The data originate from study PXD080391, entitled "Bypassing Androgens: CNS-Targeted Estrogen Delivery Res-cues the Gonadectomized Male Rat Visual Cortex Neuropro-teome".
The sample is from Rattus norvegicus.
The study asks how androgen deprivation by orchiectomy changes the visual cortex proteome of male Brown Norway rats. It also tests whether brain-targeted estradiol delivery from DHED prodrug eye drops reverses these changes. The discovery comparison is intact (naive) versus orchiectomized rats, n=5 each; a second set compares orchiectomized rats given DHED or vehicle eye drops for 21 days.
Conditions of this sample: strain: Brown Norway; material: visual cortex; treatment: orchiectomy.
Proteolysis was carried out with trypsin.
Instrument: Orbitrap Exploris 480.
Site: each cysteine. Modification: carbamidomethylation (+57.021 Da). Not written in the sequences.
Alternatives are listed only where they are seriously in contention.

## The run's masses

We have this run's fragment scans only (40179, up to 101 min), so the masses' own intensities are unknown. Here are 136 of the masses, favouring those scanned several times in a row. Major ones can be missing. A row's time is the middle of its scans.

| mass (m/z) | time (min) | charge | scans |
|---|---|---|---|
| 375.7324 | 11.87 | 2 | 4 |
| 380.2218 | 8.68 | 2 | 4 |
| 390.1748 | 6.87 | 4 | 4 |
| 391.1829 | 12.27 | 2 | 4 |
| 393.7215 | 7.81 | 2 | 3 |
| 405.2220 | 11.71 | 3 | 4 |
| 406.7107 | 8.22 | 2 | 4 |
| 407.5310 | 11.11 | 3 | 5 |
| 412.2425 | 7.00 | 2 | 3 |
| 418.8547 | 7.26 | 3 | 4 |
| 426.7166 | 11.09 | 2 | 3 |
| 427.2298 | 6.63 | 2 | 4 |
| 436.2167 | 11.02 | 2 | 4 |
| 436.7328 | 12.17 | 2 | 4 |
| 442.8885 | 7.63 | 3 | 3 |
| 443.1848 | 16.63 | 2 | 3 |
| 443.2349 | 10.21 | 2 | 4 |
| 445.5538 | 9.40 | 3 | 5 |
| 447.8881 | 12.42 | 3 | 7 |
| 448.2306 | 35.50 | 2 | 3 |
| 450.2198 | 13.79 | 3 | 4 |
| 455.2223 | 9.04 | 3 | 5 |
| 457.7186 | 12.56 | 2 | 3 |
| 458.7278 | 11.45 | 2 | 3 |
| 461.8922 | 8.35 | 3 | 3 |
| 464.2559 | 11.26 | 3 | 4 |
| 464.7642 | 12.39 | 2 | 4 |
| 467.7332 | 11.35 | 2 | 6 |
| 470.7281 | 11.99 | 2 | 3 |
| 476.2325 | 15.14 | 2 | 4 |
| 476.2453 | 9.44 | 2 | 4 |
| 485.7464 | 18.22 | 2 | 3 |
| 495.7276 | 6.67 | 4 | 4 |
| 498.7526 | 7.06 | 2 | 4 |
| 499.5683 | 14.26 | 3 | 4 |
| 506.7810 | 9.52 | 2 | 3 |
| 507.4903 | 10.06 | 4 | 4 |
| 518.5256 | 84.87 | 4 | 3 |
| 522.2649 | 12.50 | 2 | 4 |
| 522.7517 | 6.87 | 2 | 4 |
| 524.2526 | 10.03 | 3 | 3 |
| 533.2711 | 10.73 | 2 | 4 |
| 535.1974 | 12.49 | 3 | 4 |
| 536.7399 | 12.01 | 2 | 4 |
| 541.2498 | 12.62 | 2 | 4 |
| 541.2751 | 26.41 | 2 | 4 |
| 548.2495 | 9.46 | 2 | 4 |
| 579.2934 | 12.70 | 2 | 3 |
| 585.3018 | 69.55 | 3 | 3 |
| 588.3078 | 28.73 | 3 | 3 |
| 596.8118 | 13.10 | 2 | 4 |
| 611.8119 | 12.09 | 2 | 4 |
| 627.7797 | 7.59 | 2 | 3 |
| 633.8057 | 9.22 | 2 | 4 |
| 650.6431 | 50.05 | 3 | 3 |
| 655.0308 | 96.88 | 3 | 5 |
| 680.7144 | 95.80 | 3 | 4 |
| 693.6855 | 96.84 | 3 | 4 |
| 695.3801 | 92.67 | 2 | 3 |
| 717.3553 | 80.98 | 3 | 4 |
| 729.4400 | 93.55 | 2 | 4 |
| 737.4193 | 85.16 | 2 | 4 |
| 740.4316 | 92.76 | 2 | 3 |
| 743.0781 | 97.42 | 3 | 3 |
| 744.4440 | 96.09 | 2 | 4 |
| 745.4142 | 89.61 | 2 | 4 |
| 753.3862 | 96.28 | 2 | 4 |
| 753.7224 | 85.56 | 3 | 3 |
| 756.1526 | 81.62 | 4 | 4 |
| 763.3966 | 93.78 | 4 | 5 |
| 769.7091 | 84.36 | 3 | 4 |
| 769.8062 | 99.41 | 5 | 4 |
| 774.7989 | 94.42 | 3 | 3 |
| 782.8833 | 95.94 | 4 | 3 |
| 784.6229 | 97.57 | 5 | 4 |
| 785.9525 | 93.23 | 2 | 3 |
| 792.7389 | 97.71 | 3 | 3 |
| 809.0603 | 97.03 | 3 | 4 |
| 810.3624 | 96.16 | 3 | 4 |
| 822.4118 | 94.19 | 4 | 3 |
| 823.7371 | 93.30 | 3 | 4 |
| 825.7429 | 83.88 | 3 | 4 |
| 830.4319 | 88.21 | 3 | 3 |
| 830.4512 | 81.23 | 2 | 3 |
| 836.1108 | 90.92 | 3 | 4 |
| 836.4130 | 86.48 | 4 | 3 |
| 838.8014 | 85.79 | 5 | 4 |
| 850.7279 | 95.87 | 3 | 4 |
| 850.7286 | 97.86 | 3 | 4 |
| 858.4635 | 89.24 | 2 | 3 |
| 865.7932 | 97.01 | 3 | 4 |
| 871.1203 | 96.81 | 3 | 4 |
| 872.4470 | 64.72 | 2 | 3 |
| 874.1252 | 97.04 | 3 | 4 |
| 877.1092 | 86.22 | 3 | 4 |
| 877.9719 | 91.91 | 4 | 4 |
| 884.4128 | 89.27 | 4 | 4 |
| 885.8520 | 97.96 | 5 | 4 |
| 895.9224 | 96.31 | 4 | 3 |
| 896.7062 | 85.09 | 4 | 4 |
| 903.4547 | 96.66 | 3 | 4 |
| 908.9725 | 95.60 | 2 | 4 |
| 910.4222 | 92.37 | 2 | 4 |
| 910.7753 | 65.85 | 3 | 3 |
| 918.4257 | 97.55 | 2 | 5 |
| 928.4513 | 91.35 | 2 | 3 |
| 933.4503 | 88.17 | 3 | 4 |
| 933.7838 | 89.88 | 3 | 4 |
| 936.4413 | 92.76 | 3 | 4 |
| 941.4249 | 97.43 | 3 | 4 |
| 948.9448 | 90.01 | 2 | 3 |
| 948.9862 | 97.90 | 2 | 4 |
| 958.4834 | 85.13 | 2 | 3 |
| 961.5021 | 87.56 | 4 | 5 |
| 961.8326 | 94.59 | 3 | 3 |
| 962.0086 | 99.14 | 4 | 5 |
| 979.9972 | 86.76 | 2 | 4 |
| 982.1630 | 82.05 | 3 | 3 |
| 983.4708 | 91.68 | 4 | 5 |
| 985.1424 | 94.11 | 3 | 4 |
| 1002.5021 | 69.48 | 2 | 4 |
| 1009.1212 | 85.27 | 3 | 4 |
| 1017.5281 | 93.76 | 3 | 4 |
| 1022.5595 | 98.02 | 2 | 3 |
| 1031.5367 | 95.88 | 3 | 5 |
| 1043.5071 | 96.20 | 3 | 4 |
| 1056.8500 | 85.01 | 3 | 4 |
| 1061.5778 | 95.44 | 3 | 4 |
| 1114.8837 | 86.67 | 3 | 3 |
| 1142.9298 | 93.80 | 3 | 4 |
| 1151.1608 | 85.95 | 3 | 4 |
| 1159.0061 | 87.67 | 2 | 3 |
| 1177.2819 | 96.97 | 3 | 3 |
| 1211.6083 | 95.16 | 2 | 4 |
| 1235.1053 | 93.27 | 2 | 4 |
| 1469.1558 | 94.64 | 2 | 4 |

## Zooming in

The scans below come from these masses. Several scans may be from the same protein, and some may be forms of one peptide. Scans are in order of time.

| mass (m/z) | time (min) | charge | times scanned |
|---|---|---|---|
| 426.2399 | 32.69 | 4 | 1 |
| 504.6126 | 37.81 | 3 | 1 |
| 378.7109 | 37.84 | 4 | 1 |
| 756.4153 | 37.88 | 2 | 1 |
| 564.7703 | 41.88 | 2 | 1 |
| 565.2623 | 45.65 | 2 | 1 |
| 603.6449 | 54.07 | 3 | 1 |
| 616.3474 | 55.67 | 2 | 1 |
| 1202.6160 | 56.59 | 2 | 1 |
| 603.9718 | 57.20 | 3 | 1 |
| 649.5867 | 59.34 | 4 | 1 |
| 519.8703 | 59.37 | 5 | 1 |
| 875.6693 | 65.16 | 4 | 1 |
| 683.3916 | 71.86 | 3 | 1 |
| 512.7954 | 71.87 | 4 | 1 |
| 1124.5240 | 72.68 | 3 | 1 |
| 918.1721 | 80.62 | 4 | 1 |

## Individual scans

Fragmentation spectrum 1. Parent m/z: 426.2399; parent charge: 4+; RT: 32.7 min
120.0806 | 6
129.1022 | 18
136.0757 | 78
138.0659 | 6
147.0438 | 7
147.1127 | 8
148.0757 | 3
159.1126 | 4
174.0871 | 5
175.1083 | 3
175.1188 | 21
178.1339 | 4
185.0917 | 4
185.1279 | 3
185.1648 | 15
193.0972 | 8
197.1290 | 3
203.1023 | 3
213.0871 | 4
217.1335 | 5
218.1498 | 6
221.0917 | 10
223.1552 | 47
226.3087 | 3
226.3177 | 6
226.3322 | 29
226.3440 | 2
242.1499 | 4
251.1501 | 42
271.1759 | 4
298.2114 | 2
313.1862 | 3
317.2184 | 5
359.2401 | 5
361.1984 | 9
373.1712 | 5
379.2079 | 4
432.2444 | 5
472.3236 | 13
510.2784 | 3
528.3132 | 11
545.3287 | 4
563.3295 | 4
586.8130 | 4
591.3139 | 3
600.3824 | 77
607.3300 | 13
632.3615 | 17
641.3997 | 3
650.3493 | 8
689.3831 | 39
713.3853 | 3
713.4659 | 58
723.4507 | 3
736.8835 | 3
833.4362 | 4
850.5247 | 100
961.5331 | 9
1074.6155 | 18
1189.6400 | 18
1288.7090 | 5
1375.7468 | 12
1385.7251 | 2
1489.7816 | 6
Peaks accounted for: 175.1188 = y1 +R, 833.4362 = y6, 961.5331 = y7 +K, 1074.6155 = y8 +I, 1189.6400 = y9 +D, 1288.7090 = y10 +V, 1375.7468 = y11 +S, 1489.7816 = y12 +N, 586.8130 = y9-NH3(2+), 736.8835 = y12-NH3(2+), 185.1648 = a2, 136.0757 = Y immonium
Putative peptide: VINSVDIKQNRPYR
Confidence in the match: 99%
Source protein: WD repeat-containing protein 1 (Wdr1, Q5RKI0)
Likely interfering peptide: YGSLDVAK [z=2] - 147.1127 = y1, 218.1498 = y2, 221.0917 = b2, 317.2184 = y3, 432.2444 = y4, 545.3287 = y5, 632.3615 = y6, 689.3831 = y7

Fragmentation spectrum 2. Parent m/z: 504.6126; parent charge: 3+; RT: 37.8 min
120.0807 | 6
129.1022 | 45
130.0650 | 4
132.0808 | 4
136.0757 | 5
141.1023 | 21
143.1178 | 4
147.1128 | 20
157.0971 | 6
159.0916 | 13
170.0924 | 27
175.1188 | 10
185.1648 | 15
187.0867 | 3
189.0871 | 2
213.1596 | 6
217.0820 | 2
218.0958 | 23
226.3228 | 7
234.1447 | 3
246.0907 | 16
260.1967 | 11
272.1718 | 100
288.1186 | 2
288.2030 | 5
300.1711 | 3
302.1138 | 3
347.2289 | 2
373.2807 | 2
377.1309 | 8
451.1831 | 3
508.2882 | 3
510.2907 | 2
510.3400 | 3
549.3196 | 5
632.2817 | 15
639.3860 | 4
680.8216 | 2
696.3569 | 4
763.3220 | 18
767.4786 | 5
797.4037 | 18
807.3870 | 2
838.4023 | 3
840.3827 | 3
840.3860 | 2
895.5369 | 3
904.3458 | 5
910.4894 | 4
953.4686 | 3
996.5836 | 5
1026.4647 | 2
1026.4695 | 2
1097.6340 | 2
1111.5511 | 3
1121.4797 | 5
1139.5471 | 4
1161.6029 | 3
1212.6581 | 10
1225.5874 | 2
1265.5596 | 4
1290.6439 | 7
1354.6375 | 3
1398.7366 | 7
Peaks accounted for: 147.1128 = y1 +K, 260.1967 = y2 +L, 373.2807 = y3 +I, 510.3400 = y4 +H, 639.3860 = y5 +E, 767.4786 = y6 +K, 895.5369 = y7 +Q, 996.5836 = y8 +T, 1097.6340 = y9 +T, 549.3196 = y9(2+), 1212.6581 = y10 +D, 1398.7366 = y11 +W, 300.1711 = b2 +IW, 1139.5471 = b9, 129.1022 = y1-H2O, 1111.5511 = a9, 508.2882 = int(KEHI), 159.0916 = W immonium
Putative peptide: IWDTTQKEHILK
Confidence in the match: 99%
Source protein: WD repeat-containing protein 1 (Wdr1, Q5RKI0)

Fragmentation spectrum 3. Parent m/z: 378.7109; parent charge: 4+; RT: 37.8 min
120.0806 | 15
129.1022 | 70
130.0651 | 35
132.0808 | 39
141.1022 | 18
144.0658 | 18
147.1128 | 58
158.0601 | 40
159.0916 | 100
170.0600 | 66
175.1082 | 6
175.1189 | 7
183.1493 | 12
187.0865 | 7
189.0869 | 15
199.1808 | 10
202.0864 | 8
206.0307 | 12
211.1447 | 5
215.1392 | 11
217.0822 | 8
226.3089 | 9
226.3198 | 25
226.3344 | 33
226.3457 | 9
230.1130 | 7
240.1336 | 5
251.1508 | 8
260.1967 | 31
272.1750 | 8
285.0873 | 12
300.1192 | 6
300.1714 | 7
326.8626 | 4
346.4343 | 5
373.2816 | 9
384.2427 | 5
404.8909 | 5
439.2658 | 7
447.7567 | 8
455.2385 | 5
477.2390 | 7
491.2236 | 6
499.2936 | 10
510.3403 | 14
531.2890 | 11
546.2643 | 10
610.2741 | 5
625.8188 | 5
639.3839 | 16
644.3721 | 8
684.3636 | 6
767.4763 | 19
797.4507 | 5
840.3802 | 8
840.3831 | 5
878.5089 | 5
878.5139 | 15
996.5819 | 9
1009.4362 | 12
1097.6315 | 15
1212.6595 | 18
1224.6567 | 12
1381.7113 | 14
The same neutral mass as scan 2, in a different charge state and at about the same time. Recurring here: that scan's y2, y3, y4, y5, y6, y8, y9 and y10.
Peaks accounted for: 147.1128 = y1 +K, 260.1967 = y2 +L, 373.2816 = y3 +I, 510.3403 = y4 +H, 639.3839 = y5 +E, 767.4763 = y6 +K, 384.2427 = y6(2+), 996.5819 = y8 +TQ, 1097.6315 = y9 +T, 1212.6595 = y10 +D, 404.8909 = y10(3+), 300.1714 = b2 +IW, 129.1022 = y1-H2O, 878.5089 = y7-NH3, 439.2658 = y7-H2O(2+), 1381.7113 = y11-NH3, 272.1750 = a2, 159.0916 = W immonium
Putative peptide: IWDTTQKEHILK
Confidence in the match: 99%
Source protein: WD repeat-containing protein 1 (Wdr1, Q5RKI0)

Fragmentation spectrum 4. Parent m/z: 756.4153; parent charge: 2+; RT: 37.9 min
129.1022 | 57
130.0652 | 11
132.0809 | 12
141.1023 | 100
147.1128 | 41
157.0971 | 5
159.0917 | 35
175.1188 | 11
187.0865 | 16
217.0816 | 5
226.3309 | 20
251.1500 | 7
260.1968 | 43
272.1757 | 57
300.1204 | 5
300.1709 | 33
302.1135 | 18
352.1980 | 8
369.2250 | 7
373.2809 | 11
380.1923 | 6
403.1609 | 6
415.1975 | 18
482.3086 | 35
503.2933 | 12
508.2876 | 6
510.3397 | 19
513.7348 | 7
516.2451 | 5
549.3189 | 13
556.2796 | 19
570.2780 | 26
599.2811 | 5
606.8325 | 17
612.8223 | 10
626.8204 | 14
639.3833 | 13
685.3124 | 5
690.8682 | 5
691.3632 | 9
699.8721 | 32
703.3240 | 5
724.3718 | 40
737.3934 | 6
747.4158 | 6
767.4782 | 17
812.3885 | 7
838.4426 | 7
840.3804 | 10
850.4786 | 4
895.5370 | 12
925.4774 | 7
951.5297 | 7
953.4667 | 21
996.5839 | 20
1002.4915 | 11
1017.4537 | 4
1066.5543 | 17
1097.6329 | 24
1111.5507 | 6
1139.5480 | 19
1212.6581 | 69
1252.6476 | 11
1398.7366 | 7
The same neutral mass as scan 2, at another charge and at about the same time. Shared peaks include that scan's y5, y6, y7, y8, y9, y9(2+), y10 and y11.
Peaks accounted for: 147.1128 = y1 +K, 260.1968 = y2 +L, 373.2809 = y3 +I, 510.3397 = y4 +H, 639.3833 = y5 +E, 767.4782 = y6 +K, 895.5370 = y7 +Q, 996.5839 = y8 +T, 1097.6329 = y9 +T, 549.3189 = y9(2+), 1212.6581 = y10 +D, 606.8325 = y10(2+), 1398.7366 = y11 +W, 699.8721 = y11(2+), 300.1709 = b2 +IW, 415.1975 = b3 +D, 516.2451 = b4 +T, 1002.4915 = b8, 1139.5480 = b9 +H, 570.2780 = b9(2+), 626.8204 = b10(2+) +I, 129.1022 = y1-H2O, 690.8682 = y11-H2O(2+), 691.3632 = y11-NH3(2+), 599.2811 = b5-H2O, 272.1757 = a2, 1111.5507 = a9, 747.4158 = precursor-H2O(2+), 217.0816 = int(DT), 251.1500 = int(HI), 302.1135 = int(WD), 380.1923 = int(EHI), 403.1609 = int(WDT), 508.2876 = int(KEHI), 159.0917 = W immonium
Putative peptide: IWDTTQKEHILK
Confidence in the match: 99%
Source protein: WD repeat-containing protein 1 (Wdr1, Q5RKI0)

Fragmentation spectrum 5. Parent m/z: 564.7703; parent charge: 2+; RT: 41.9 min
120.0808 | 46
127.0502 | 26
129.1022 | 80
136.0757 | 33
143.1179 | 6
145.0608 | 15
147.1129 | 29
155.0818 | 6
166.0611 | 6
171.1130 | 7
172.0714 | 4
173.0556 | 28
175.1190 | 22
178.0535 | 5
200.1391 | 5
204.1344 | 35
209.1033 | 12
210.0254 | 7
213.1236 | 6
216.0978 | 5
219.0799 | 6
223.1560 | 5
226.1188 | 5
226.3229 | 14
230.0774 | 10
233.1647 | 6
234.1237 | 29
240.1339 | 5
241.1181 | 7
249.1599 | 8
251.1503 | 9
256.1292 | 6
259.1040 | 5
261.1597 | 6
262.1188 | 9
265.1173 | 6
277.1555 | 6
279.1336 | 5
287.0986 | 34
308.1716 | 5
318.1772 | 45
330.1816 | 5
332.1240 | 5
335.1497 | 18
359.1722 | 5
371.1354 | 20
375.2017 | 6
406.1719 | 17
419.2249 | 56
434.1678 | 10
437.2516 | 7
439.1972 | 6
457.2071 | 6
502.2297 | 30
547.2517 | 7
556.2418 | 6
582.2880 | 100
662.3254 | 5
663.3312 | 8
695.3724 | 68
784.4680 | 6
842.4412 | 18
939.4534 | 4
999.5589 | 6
Peaks accounted for: 147.1129 = y1 +K, 204.1344 = y2 +G, 318.1772 = y3 +N, 419.2249 = y4 +T, 582.2880 = y5 +Y, 695.3724 = y6 +L, 842.4412 = y7 +F, 173.0556 = b2 +GD, 287.0986 = b3 +N, 434.1678 = b4 +F, 547.2517 = b5 +L, 129.1022 = y1-H2O, 939.4534 = y8-NH3, 145.0608 = a2, 259.1040 = a3, 406.1719 = a4, 172.0714 = int(NG), 216.0978 = int(TN), 230.0774 = int(DN), 233.1647 = int(FL-CO), 234.1237 = int(NF-CO), 249.1599 = int(LY-CO), 261.1597 = int(FL), 262.1188 = int(NF), 265.1173 = int(YT), 277.1555 = int(LY), 375.2017 = int(NFL), 120.0808 = F immonium, 136.0757 = Y immonium
Putative peptide: GDNFLYTNGK
Confidence in the match: 99%
Source protein: WD repeat-containing protein 1 (Wdr1, Q5RKI0)

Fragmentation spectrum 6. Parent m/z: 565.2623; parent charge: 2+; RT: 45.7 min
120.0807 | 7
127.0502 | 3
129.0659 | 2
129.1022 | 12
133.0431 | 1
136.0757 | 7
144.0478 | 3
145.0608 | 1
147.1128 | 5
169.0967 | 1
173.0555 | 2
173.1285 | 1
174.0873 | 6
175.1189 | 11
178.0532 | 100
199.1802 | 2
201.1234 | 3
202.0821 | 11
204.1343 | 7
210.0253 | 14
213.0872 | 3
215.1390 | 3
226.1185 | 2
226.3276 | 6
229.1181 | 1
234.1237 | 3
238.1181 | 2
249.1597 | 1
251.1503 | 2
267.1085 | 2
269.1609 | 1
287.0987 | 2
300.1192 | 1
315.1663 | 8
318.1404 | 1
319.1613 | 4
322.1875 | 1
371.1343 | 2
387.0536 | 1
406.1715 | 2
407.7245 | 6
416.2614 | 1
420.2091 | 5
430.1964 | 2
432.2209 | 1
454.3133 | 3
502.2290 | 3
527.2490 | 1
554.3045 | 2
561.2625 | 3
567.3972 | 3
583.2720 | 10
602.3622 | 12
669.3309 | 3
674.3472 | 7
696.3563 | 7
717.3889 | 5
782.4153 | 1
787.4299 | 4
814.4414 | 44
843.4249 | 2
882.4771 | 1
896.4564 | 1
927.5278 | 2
Compared with scan 5, this peptide measures about 0.98 Da heavier. Recurring here: scan 5's b2, b3, y1 and y2. Moved by the same mass: that scan's y3 to 319.1613, y4 to 420.2091, y5 to 583.2720, y6 to 696.3563, y7 to 843.4249.
Peaks accounted for: 147.1128 = y1 +K, 204.1343 = y2 +G, 319.1613 = y3 +N[Deamidated], 420.2091 = y4 +T, 583.2720 = y5 +Y, 696.3563 = y6 +L, 843.4249 = y7 +F, 173.0555 = b2 +GD, 287.0987 = b3 +N, 129.1022 = y1-H2O, 145.0608 = a2, 120.0807 = F immonium, 136.0757 = Y immonium
Putative peptide: GDNFLYTN[Deamidated]GK
Confidence in the match: 98%
Source protein: WD repeat-containing protein 1 (Wdr1, Q5RKI0)

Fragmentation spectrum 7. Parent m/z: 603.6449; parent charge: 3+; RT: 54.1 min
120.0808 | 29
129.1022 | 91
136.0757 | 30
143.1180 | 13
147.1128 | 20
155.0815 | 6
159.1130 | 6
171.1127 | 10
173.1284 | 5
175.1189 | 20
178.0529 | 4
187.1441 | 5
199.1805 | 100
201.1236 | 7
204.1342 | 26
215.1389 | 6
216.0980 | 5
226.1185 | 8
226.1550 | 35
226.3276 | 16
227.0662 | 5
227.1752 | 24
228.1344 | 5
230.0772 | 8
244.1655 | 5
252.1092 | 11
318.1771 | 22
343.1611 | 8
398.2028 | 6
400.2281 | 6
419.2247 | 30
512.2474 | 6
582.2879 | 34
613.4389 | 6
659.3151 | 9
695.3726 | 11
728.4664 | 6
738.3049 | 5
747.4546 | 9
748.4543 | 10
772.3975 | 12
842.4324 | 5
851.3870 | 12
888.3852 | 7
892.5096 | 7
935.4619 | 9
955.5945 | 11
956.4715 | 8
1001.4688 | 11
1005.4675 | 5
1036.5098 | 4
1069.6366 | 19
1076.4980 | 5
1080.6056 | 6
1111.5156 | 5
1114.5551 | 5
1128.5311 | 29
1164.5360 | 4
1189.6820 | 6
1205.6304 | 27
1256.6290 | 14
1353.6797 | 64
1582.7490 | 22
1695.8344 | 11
Compared with scan 5, the neutral mass is about 680.39 Da heavier. Shared peaks include scan 5's y1, y2, y3, y4, y5, y6 and y7. Shifted by that mass: scan 5's b4 to 1114.5551 (b11 here).
Peaks accounted for: 147.1128 = y1 +K, 204.1342 = y2 +G, 318.1771 = y3 +N, 419.2247 = y4 +T, 582.2879 = y5 +Y, 695.3726 = y6 +L, 842.4324 = y7 +F, 1128.5311 = y10 +GDN, 1256.6290 = y11 +K, 1353.6797 = y12 +P, 1582.7490 = y15 +GGD, 1695.8344 = y16 +L, 227.1752 = b2 +IL, 1114.5551 = b11, 129.1022 = y1-H2O, 199.1805 = a2, 143.1180 = int(LG-CO), 171.1127 = int(LG), 216.0980 = int(TN), 226.1550 = int(PK), 228.1344 = int(LGG), 230.0772 = int(DN), 343.1611 = int(LGGD), 398.2028 = int(GDPK), 512.2474 = int(PKGDN), 659.3151 = int(PKGDNF), 120.0808 = F immonium, 136.0757 = Y immonium
Putative peptide: ILGGDPKGDNFLYTNGK
Confidence in the match: 99%
Source protein: WD repeat-containing protein 1 (Wdr1, Q5RKI0)
Likely interfering peptide: HNNLDLVIIR [z=2] - 175.1189 = y1, 252.1092 = b2, 613.4389 = y5, 728.4664 = y6, 955.5945 = y8, 1069.6366 = y9

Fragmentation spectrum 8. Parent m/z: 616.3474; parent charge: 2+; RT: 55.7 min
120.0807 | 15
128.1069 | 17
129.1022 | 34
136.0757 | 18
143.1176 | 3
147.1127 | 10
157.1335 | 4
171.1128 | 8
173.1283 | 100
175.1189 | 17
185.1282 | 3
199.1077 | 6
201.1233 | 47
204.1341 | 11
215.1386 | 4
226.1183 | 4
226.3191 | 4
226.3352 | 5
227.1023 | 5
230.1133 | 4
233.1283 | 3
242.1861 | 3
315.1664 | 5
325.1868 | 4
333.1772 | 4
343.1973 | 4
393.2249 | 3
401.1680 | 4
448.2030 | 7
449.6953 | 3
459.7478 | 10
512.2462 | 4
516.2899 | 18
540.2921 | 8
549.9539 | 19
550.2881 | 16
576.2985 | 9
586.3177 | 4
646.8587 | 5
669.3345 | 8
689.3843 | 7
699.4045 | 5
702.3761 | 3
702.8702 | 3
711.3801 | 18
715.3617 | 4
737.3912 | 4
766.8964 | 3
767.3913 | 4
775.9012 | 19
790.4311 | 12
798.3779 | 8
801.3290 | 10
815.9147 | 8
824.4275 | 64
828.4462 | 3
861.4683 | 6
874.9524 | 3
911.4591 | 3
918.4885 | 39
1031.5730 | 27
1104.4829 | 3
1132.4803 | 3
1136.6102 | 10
Peaks accounted for: 147.1127 = y1 +K, 204.1341 = y2 +G, 333.1772 = y3 +E, 448.2030 = y4 +D, 576.2985 = y5 +K, 689.3843 = y6 +L, 790.4311 = y7 +T, 861.4683 = y8 +A, 918.4885 = y9 +G, 459.7478 = y9(2+), 1031.5730 = y10 +L, 516.2899 = y10(2+), 201.1233 = b2 +SI, 129.1022 = y1-H2O, 315.1664 = y3-H2O, 173.1283 = a2, 143.1176 = int(LG-CO), 171.1128 = int(LG), 215.1386 = int(TL), 230.1133 = int(GAT), 242.1861 = int(LK), 343.1973 = int(LGAT)
Putative peptide: SILGATLKDEGK
Confidence in the match: 99%
Source protein: WD repeat-containing protein 1 (Wdr1, Q5RKI0)

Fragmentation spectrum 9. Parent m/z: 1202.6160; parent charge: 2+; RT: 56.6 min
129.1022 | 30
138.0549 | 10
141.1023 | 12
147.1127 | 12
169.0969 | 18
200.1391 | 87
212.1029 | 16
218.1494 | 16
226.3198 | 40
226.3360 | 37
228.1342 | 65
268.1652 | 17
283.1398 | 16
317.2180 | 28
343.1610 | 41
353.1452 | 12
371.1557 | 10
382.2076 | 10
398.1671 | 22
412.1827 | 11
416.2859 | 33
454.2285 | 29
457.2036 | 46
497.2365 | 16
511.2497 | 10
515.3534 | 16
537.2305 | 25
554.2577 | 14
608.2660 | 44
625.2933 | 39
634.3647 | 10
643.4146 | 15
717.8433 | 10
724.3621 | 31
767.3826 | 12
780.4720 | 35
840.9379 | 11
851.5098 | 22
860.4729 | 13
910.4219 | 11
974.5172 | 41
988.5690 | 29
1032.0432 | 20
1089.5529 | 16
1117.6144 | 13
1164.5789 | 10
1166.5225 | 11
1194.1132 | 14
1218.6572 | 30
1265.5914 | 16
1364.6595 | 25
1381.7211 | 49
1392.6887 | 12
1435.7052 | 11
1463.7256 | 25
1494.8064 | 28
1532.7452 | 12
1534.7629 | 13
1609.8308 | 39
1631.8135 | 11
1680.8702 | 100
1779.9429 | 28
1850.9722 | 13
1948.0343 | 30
Peaks accounted for: 147.1127 = y1 +K, 218.1494 = y2 +A, 317.2180 = y3 +V, 416.2859 = y4 +V, 515.3534 = y5 +V, 643.4146 = y6 +Q, 780.4720 = y7 +H, 851.5098 = y8 +A, 988.5690 = y9 +H, 1117.6144 = y10 +E, 1218.6572 = y11 +T, 1381.7211 = y12 +Y, 1494.8064 = y13 +I, 1609.8308 = y14 +D, 1680.8702 = y15 +A, 840.9379 = y15(2+), 1779.9429 = y16 +V, 1850.9722 = y17 +A, 1948.0343 = y18 +P, 974.5172 = y18(2+), 228.1342 = b2 +NI, 343.1610 = b3 +D, 457.2036 = b4 +N, 554.2577 = b5 +P, 625.2933 = b6 +A, 724.3621 = b7 +V, 910.4219 = b9 +AD, 129.1022 = y1-H2O, 537.2305 = b5-NH3, 608.2660 = b6-NH3, 200.1391 = a2, 1194.1132 = precursor-NH3(2+), 141.1023 = int(PA-CO), 169.0969 = int(PA), 212.1029 = int(NP), 268.1652 = int(PAV), 283.1398 = int(NPA), 382.2076 = int(NPAV), 398.1671 = int(DNPA), 454.2285 = int(PAVAD)
Putative peptide: NIDNPAVADIYTEHAHQVVVAK
Confidence in the match: 99%
Source protein: WD repeat-containing protein 1 (Wdr1, Q5RKI0)

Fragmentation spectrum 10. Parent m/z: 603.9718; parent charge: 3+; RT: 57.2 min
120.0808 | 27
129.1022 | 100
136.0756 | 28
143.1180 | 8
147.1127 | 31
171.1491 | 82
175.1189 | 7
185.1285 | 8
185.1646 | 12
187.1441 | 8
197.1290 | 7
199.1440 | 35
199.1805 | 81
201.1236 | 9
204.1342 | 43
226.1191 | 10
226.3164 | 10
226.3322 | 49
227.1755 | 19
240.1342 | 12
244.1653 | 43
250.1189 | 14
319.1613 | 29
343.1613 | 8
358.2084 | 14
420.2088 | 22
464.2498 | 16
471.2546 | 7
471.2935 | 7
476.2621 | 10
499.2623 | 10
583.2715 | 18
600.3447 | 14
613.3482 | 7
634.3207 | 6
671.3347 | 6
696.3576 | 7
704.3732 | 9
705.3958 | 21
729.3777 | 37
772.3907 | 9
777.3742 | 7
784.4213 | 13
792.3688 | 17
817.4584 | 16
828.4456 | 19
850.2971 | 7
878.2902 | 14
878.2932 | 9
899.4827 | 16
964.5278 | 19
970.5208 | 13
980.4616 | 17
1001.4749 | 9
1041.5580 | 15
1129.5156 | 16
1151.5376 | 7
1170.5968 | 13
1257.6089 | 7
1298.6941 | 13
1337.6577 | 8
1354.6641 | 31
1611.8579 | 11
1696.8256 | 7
Against scan 7, the neutral mass is about 0.98 Da heavier. The peaks in common include scan 7's b2, y1 and y2. Moved by the same mass: scan 7's y3 to 319.1613, y4 to 420.2088, y5 to 583.2715, y6 to 696.3576, y10 to 1129.5156.
Peaks accounted for: 147.1127 = y1 +K, 204.1342 = y2 +G, 319.1613 = y3 +N[Deamidated], 420.2088 = y4 +T, 583.2715 = y5 +Y, 696.3576 = y6 +L, 1129.5156 = y10, 1257.6089 = y11 +K, 1354.6641 = y12 +P, 792.3688 = y15(2+) +GGD, 1696.8256 = y16 +L, 227.1755 = b2 +IL, 129.1022 = y1-H2O, 199.1805 = a2, 343.1613 = int(LGGD), 120.0808 = F immonium, 136.0756 = Y immonium
Putative peptide: ILGGDPKGDNFLYTN[Deamidated]GK
Confidence in the match: 99%
Source protein: WD repeat-containing protein 1 (Wdr1, Q5RKI0)

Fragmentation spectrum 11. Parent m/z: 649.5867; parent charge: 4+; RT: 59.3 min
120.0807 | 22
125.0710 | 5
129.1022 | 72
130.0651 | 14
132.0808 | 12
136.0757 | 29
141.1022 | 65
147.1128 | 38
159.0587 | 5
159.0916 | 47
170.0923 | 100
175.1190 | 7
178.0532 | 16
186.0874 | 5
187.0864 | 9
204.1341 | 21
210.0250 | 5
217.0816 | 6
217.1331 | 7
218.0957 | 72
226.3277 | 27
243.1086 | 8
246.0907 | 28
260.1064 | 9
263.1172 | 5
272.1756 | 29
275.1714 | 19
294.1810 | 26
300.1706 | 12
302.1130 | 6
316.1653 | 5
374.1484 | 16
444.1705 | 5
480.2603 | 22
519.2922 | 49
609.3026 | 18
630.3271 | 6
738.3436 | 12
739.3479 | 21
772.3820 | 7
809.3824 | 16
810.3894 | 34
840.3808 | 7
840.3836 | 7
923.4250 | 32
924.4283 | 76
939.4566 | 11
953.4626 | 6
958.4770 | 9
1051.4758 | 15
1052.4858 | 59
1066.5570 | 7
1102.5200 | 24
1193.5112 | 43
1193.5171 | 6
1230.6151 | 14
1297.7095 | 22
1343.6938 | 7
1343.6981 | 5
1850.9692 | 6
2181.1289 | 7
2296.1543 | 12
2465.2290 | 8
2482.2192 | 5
Against scan 4, the neutral mass is about 1083.50 Da heavier. Shared peaks include scan 4's b2 and y1. Moved by the same mass: that scan's y2 to 1343.6981 (y11 here), y6 to 1850.9692 (y15 here), y9 to 2181.1289 (y18 here), y10 to 2296.1543 (y19 here), y11 to 2482.2192 (y20 here).
Peaks accounted for: 147.1128 = y1 +K, 204.1341 = y2 +G, 275.1714 = y3 +A, 519.2922 = y5 +PF, 939.4566 = y8 +EYQ, 1102.5200 = y9 +Y, 1230.6151 = y10 +K, 1343.6981 = y11 +L, 1850.9692 = y15, 2181.1289 = y18 +TTQ, 2296.1543 = y19 +D, 2482.2192 = y20 +W, 300.1706 = b2 +IW, 129.1022 = y1-H2O, 630.3271 = y6-NH3, 2465.2290 = y20-NH3, 272.1756 = a2, 316.1653 = int(PFA), 120.0807 = F immonium, 136.0757 = Y immonium, 159.0916 = W immonium
Putative peptide: IWDTTQKEHILKYEYQPFAGK
Confidence in the match: 99%
Source protein: WD repeat-containing protein 1 (Wdr1, Q5RKI0)
Likely interfering peptide: NMQNAEEWFK [z=2] - 246.0907 = b2, 294.1810 = y2, 374.1484 = b3, 480.2603 = y3, 609.3026 = y4, 738.3436 = y5, 809.3824 = y6, 923.4250 = y7

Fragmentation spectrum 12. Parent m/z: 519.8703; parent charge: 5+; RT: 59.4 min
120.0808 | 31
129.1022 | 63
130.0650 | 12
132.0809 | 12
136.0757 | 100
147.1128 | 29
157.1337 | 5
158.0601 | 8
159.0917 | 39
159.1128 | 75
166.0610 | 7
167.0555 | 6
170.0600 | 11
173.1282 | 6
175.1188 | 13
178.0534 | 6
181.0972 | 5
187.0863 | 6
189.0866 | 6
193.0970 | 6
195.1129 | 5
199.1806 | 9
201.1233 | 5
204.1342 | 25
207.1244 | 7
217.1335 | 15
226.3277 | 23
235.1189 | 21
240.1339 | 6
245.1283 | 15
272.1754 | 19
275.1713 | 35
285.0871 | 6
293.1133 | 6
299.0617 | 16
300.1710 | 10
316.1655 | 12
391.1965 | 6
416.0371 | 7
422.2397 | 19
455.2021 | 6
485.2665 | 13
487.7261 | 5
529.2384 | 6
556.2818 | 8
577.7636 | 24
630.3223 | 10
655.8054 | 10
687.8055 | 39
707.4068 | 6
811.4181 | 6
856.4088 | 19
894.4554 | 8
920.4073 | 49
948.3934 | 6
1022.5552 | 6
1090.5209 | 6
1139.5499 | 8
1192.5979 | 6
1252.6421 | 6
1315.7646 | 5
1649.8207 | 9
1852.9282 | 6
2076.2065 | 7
Same neutral mass as scan 11, at another charge and at about the same time. The peaks in common include scan 11's b2, y1, y2 and y3.
Peaks accounted for: 147.1128 = y1 +K, 204.1342 = y2 +G, 275.1713 = y3 +A, 422.2397 = y4 +F, 300.1710 = b2 +IW, 1139.5499 = b9, 1252.6421 = b10 +I, 129.1022 = y1-H2O, 630.3223 = y6-NH3, 272.1754 = a2, 316.1655 = int(PFA), 120.0808 = F immonium, 136.0757 = Y immonium, 159.0917 = W immonium
Putative peptide: IWDTTQKEHILKYEYQPFAGK
Confidence in the match: 90%
Source protein: WD repeat-containing protein 1 (Wdr1, Q5RKI0)

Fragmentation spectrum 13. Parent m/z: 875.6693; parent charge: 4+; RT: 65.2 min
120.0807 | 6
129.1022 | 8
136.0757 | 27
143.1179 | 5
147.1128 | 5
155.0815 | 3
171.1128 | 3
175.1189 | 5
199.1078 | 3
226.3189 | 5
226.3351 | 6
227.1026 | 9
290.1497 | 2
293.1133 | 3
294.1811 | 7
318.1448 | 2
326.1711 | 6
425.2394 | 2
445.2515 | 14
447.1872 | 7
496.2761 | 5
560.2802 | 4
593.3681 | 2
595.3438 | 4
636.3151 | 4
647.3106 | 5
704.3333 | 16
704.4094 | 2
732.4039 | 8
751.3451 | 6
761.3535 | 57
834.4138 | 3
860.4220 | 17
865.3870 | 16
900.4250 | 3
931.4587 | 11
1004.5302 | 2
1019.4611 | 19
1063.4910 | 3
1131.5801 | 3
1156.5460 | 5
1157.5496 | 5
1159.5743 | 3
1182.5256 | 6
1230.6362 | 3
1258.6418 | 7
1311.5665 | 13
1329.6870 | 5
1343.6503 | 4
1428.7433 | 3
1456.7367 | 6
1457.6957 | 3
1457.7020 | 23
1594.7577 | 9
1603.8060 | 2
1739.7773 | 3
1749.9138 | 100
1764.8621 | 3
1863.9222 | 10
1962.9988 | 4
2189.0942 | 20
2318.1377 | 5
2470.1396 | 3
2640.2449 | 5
Peaks accounted for: 175.1189 = y1 +R, 445.2515 = y4 +GNV, 560.2802 = y5 +D, 647.3106 = y6 +S, 704.3333 = y7 +G, 761.3535 = y8 +G, 860.4220 = y9 +V, 931.4587 = y10 +A, 1131.5801 = y12 +TV, 1457.6957 = y16, 1594.7577 = y17 +H, 1764.8621 = y19 +AV, 1863.9222 = y20 +V, 1962.9988 = y21 +V, 2189.0942 = y23 +PE, 2318.1377 = y24 +E, 1159.5743 = y24(2+), 636.3151 = b5, 751.3451 = b6 +D, 865.3870 = b7 +N, 1019.4611 = b9 +PG, 1182.5256 = b10 +Y, 1311.5665 = b11 +E, 2470.1396 = b23, 2640.2449 = b25 +VA, 143.1179 = int(VA-CO), 155.0815 = int(PG), 171.1128 = int(VA), 199.1078 = int(EP-CO), 227.1026 = int(EP), 293.1133 = int(YE), 318.1448 = int(PGY), 326.1711 = int(PEV), 425.2394 = int(PEVV), 447.1872 = int(PGYE), 496.2761 = int(PEVVA), 595.3438 = int(PEVVAV), 120.0807 = F immonium, 136.0757 = Y immonium
Putative peptide: KCFSIDNPGYEPEVVAVHPGGDTVAVGGSDGNVR
Confidence in the match: 99%
Source protein: WD repeat-containing protein 1 (Wdr1, Q5RKI0)

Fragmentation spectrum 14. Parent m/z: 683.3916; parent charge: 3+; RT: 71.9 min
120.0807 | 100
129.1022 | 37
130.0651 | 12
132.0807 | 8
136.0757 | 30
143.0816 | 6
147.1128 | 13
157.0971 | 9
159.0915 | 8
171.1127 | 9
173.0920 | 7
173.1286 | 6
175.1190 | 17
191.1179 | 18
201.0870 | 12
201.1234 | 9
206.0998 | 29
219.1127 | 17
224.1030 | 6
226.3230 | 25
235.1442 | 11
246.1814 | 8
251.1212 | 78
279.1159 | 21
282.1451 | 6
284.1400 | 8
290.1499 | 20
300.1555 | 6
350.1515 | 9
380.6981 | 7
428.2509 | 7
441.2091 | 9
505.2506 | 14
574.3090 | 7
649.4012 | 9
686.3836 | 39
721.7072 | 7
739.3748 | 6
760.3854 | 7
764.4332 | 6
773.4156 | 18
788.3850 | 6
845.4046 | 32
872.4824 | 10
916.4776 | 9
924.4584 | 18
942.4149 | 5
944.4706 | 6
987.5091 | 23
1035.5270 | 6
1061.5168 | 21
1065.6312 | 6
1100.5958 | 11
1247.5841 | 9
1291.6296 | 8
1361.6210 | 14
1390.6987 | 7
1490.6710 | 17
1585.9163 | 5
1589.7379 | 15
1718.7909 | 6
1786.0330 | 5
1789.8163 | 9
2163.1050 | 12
Peaks accounted for: 147.1128 = y1 +K, 1585.9163 = y15, 1786.0330 = y17 +SI, 129.1022 = y1-H2O, 201.1234 = y2-NH3, 686.3836 = b7-H2O, 235.1442 = a2, 136.0757 = Y immonium
Putative peptide: VYSILGATLKDEGKLLEAK
Confidence in the match: 60%
Source protein: WD repeat-containing protein 1 (Wdr1, Q5RKI0), if the peptide is right
Likely interfering peptide: GRQYPWGVAEVENGEHCDFTILR [z=4] - 175.1190 = y1, 505.2506 = b4, 649.4012 = y5, 764.4332 = y6, 788.3850 = b6, 845.4046 = b7, 924.4584 = y7, 944.4706 = b8, 1061.5168 = y8, 1247.5841 = y10, 1361.6210 = y11, 1490.6710 = y12, 1589.7379 = y13, 1718.7909 = y14, 1789.8163 = y15

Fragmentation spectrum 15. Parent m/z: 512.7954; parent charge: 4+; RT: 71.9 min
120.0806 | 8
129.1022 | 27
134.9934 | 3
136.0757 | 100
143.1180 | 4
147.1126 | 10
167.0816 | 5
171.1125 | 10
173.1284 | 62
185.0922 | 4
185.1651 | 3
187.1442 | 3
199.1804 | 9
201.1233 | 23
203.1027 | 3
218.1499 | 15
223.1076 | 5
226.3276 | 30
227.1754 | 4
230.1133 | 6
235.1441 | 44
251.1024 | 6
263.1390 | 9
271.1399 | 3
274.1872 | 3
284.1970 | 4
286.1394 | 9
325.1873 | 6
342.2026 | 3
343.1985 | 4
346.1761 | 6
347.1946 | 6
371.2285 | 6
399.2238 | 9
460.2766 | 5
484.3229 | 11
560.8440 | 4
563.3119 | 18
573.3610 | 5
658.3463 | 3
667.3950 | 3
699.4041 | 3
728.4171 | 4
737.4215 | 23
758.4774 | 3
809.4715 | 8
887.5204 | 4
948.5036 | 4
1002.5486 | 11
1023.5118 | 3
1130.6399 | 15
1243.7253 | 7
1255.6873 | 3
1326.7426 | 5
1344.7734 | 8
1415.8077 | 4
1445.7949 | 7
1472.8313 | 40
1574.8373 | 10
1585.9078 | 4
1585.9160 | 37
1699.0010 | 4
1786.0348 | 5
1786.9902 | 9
Peaks accounted for: 147.1126 = y1 +K, 218.1499 = y2 +A, 347.1946 = y3 +E, 460.2766 = y4 +L, 573.3610 = y5 +L, 758.4774 = y7 +GK, 887.5204 = y8 +E, 1002.5486 = y9 +D, 1130.6399 = y10 +K, 1243.7253 = y11 +L, 1344.7734 = y12 +T, 1415.8077 = y13 +A, 1472.8313 = y14 +G, 1585.9160 = y15 +L, 1699.0010 = y16 +I, 1786.0348 = y17 +S, 263.1390 = b2 +VY, 129.1022 = y1-H2O, 201.1233 = y2-NH3, 371.2285 = y7-NH3(2+), 699.4041 = y13-H2O(2+), 235.1441 = a2, 143.1180 = int(LG-CO), 171.1125 = int(LG), 199.1804 = int(IL-CO), 223.1076 = int(YS-CO), 227.1754 = int(IL), 230.1133 = int(GAT), 251.1024 = int(YS), 284.1970 = int(ILG), 343.1985 = int(LGAT), 136.0757 = Y immonium
Putative peptide: VYSILGATLKDEGKLLEAK
Confidence in the match: 99%
Source protein: WD repeat-containing protein 1 (Wdr1, Q5RKI0)

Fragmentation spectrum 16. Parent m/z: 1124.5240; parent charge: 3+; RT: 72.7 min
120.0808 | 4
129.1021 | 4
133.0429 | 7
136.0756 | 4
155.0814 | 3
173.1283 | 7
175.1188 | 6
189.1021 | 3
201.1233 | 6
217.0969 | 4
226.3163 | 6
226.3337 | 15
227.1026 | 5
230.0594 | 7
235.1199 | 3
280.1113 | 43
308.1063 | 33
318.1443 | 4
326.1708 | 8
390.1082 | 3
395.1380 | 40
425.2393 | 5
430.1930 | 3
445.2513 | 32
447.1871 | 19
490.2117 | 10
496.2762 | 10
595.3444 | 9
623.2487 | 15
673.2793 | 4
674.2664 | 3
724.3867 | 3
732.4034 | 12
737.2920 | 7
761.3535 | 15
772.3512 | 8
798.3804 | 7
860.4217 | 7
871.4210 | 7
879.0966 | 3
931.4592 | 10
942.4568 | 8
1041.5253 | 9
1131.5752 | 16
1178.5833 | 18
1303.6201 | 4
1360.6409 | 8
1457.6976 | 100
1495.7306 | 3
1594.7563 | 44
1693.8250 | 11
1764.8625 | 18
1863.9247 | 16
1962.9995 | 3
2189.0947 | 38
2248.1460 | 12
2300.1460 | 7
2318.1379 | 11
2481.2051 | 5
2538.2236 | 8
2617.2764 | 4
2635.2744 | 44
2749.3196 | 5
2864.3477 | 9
Against scan 13, this peptide measures about 128.10 Da lighter. The peaks in common include that scan's y12, y16, y17, y19, y20, y21, y23 and y24. Shifted by that mass: scan 13's b6 to 623.2487 (b5 here), b7 to 737.2920 (b6 here).
Peaks accounted for: 175.1188 = y1 +R, 445.2513 = y4 +GNV, 761.3535 = y8, 860.4217 = y9 +V, 931.4592 = y10 +A, 1131.5752 = y12 +TV, 1303.6201 = y14 +GD, 1360.6409 = y15 +G, 1457.6976 = y16 +P, 1594.7563 = y17 +H, 1693.8250 = y18 +V, 1764.8625 = y19 +A, 1863.9247 = y20 +V, 1962.9995 = y21 +V, 2189.0947 = y23 +PE, 2318.1379 = y24 +E, 2481.2051 = y25 +Y, 2538.2236 = y26 +G, 2635.2744 = y27 +P, 2749.3196 = y28 +N, 2864.3477 = y29 +D, 308.1063 = b2 +CF, 395.1380 = b3 +S, 623.2487 = b5 +ID, 737.2920 = b6 +N, 2300.1460 = y24-H2O, 2617.2764 = y27-H2O, 490.2117 = b4-H2O, 133.0429 = a1, 280.1113 = a2, 155.0814 = int(PG), 173.1283 = int(SI-CO), 201.1233 = int(SI), 227.1026 = int(EP), 235.1199 = int(HP), 318.1443 = int(PGY), 326.1708 = int(PEV), 425.2393 = int(PEVV), 430.1930 = int(SIDN), 447.1871 = int(PGYE), 496.2762 = int(PEVVA), 595.3444 = int(PEVVAV), 673.2793 = int(PGYEPE), 120.0808 = F immonium, 136.0756 = Y immonium
Putative peptide: CFSIDNPGYEPEVVAVHPGGDTVAVGGSDGNVR
Confidence in the match: 99%
Source protein: WD repeat-containing protein 1 (Wdr1, Q5RKI0)

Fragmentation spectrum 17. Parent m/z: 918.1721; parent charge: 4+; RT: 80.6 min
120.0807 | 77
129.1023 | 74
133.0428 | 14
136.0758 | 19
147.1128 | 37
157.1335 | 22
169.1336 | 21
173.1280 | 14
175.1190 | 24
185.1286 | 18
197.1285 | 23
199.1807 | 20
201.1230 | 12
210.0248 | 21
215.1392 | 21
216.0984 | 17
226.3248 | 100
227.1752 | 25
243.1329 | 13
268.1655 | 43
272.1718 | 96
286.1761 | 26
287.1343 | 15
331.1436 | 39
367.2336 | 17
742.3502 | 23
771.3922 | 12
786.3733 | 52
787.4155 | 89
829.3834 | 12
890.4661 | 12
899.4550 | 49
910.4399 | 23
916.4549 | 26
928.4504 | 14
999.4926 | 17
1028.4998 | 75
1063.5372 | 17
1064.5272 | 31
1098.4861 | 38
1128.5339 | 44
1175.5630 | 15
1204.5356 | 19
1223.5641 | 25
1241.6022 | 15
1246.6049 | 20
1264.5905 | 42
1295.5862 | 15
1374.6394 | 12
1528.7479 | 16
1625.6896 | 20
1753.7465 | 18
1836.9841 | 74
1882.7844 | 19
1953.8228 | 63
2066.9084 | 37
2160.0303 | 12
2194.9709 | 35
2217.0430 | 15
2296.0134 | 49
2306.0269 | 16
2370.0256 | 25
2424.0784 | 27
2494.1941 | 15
Peaks accounted for: 175.1190 = y1 +R, 1625.6896 = y13, 1753.7465 = y14 +Q, 1882.7844 = y15 +E, 1953.8228 = y16 +A, 2066.9084 = y17 +L, 2194.9709 = y18 +Q, 2296.0134 = y19 +T, 2424.0784 = y20 +Q, 786.3733 = b7, 899.4550 = b8 +L, 1028.4998 = b9 +E, 1175.5630 = b10 +F, 1246.6049 = b11 +A, 287.1343 = y2-NH3, 120.0807 = F immonium, 133.0428 = C(cam) immonium
Putative peptide: QRETEAALEFAQTQLAEQGEESRECLTEMER
Confidence in the match: 90%
Source protein: BWK-1 (Gid8, A0A8I6AEK9)
Likely interfering peptide: AYHEQLSVAEITNACFEPANQMVK [z=3] - 147.1128 = y1, 742.3502 = b6, 787.4155 = y7, 829.3834 = b7, 916.4549 = y8, 928.4504 = b8, 999.4926 = b9, 1128.5339 = b10

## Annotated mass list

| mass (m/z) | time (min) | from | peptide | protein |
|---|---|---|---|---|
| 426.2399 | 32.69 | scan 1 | VINSVDIKQNRPYR | Wdr1 |
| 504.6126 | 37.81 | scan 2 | IWDTTQKEHILK | Wdr1 |
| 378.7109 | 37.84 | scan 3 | IWDTTQKEHILK | Wdr1 |
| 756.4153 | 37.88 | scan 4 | IWDTTQKEHILK | Wdr1 |
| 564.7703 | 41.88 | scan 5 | GDNFLYTNGK | Wdr1 |
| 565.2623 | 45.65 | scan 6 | GDNFLYTN[Deamidated]GK | Wdr1 |
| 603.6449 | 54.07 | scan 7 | ILGGDPKGDNFLYTNGK | Wdr1 |
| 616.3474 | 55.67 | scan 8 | SILGATLKDEGK | Wdr1 |
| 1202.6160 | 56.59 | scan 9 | NIDNPAVADIYTEHAHQVVVAK | Wdr1 |
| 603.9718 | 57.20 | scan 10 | ILGGDPKGDNFLYTN[Deamidated]GK | Wdr1 |
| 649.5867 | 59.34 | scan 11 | IWDTTQKEHILKYEYQPFAGK | Wdr1 |
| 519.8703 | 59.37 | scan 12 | IWDTTQKEHILKYEYQPFAGK | Wdr1 |
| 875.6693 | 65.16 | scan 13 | KCFSIDNPGYEPEVVAVHPGGDTVAVGGSDGNVR | Wdr1 |
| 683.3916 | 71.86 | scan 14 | VYSILGATLKDEGKLLEAK (uncertain) | Wdr1, if the peptide is right |
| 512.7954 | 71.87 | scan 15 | VYSILGATLKDEGKLLEAK | Wdr1 |
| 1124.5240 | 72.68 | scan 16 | CFSIDNPGYEPEVVAVHPGGDTVAVGGSDGNVR | Wdr1 |
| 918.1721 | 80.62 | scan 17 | QRETEAALEFAQTQLAEQGEESRECLTEMER | Gid8 |

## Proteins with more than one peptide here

- Scans 1, 2, 3, 4, 5, 6, 7, 8, 9, 10, 11, 12, 13, 15 and 16: 10 peptides of WD repeat-containing protein 1 (Wdr1, Q5RKI0). These scans cover residues 22-38, 44-65, 84-104, 148-161 and 437-489 of its 606 residues. Scan 14 may belong here too.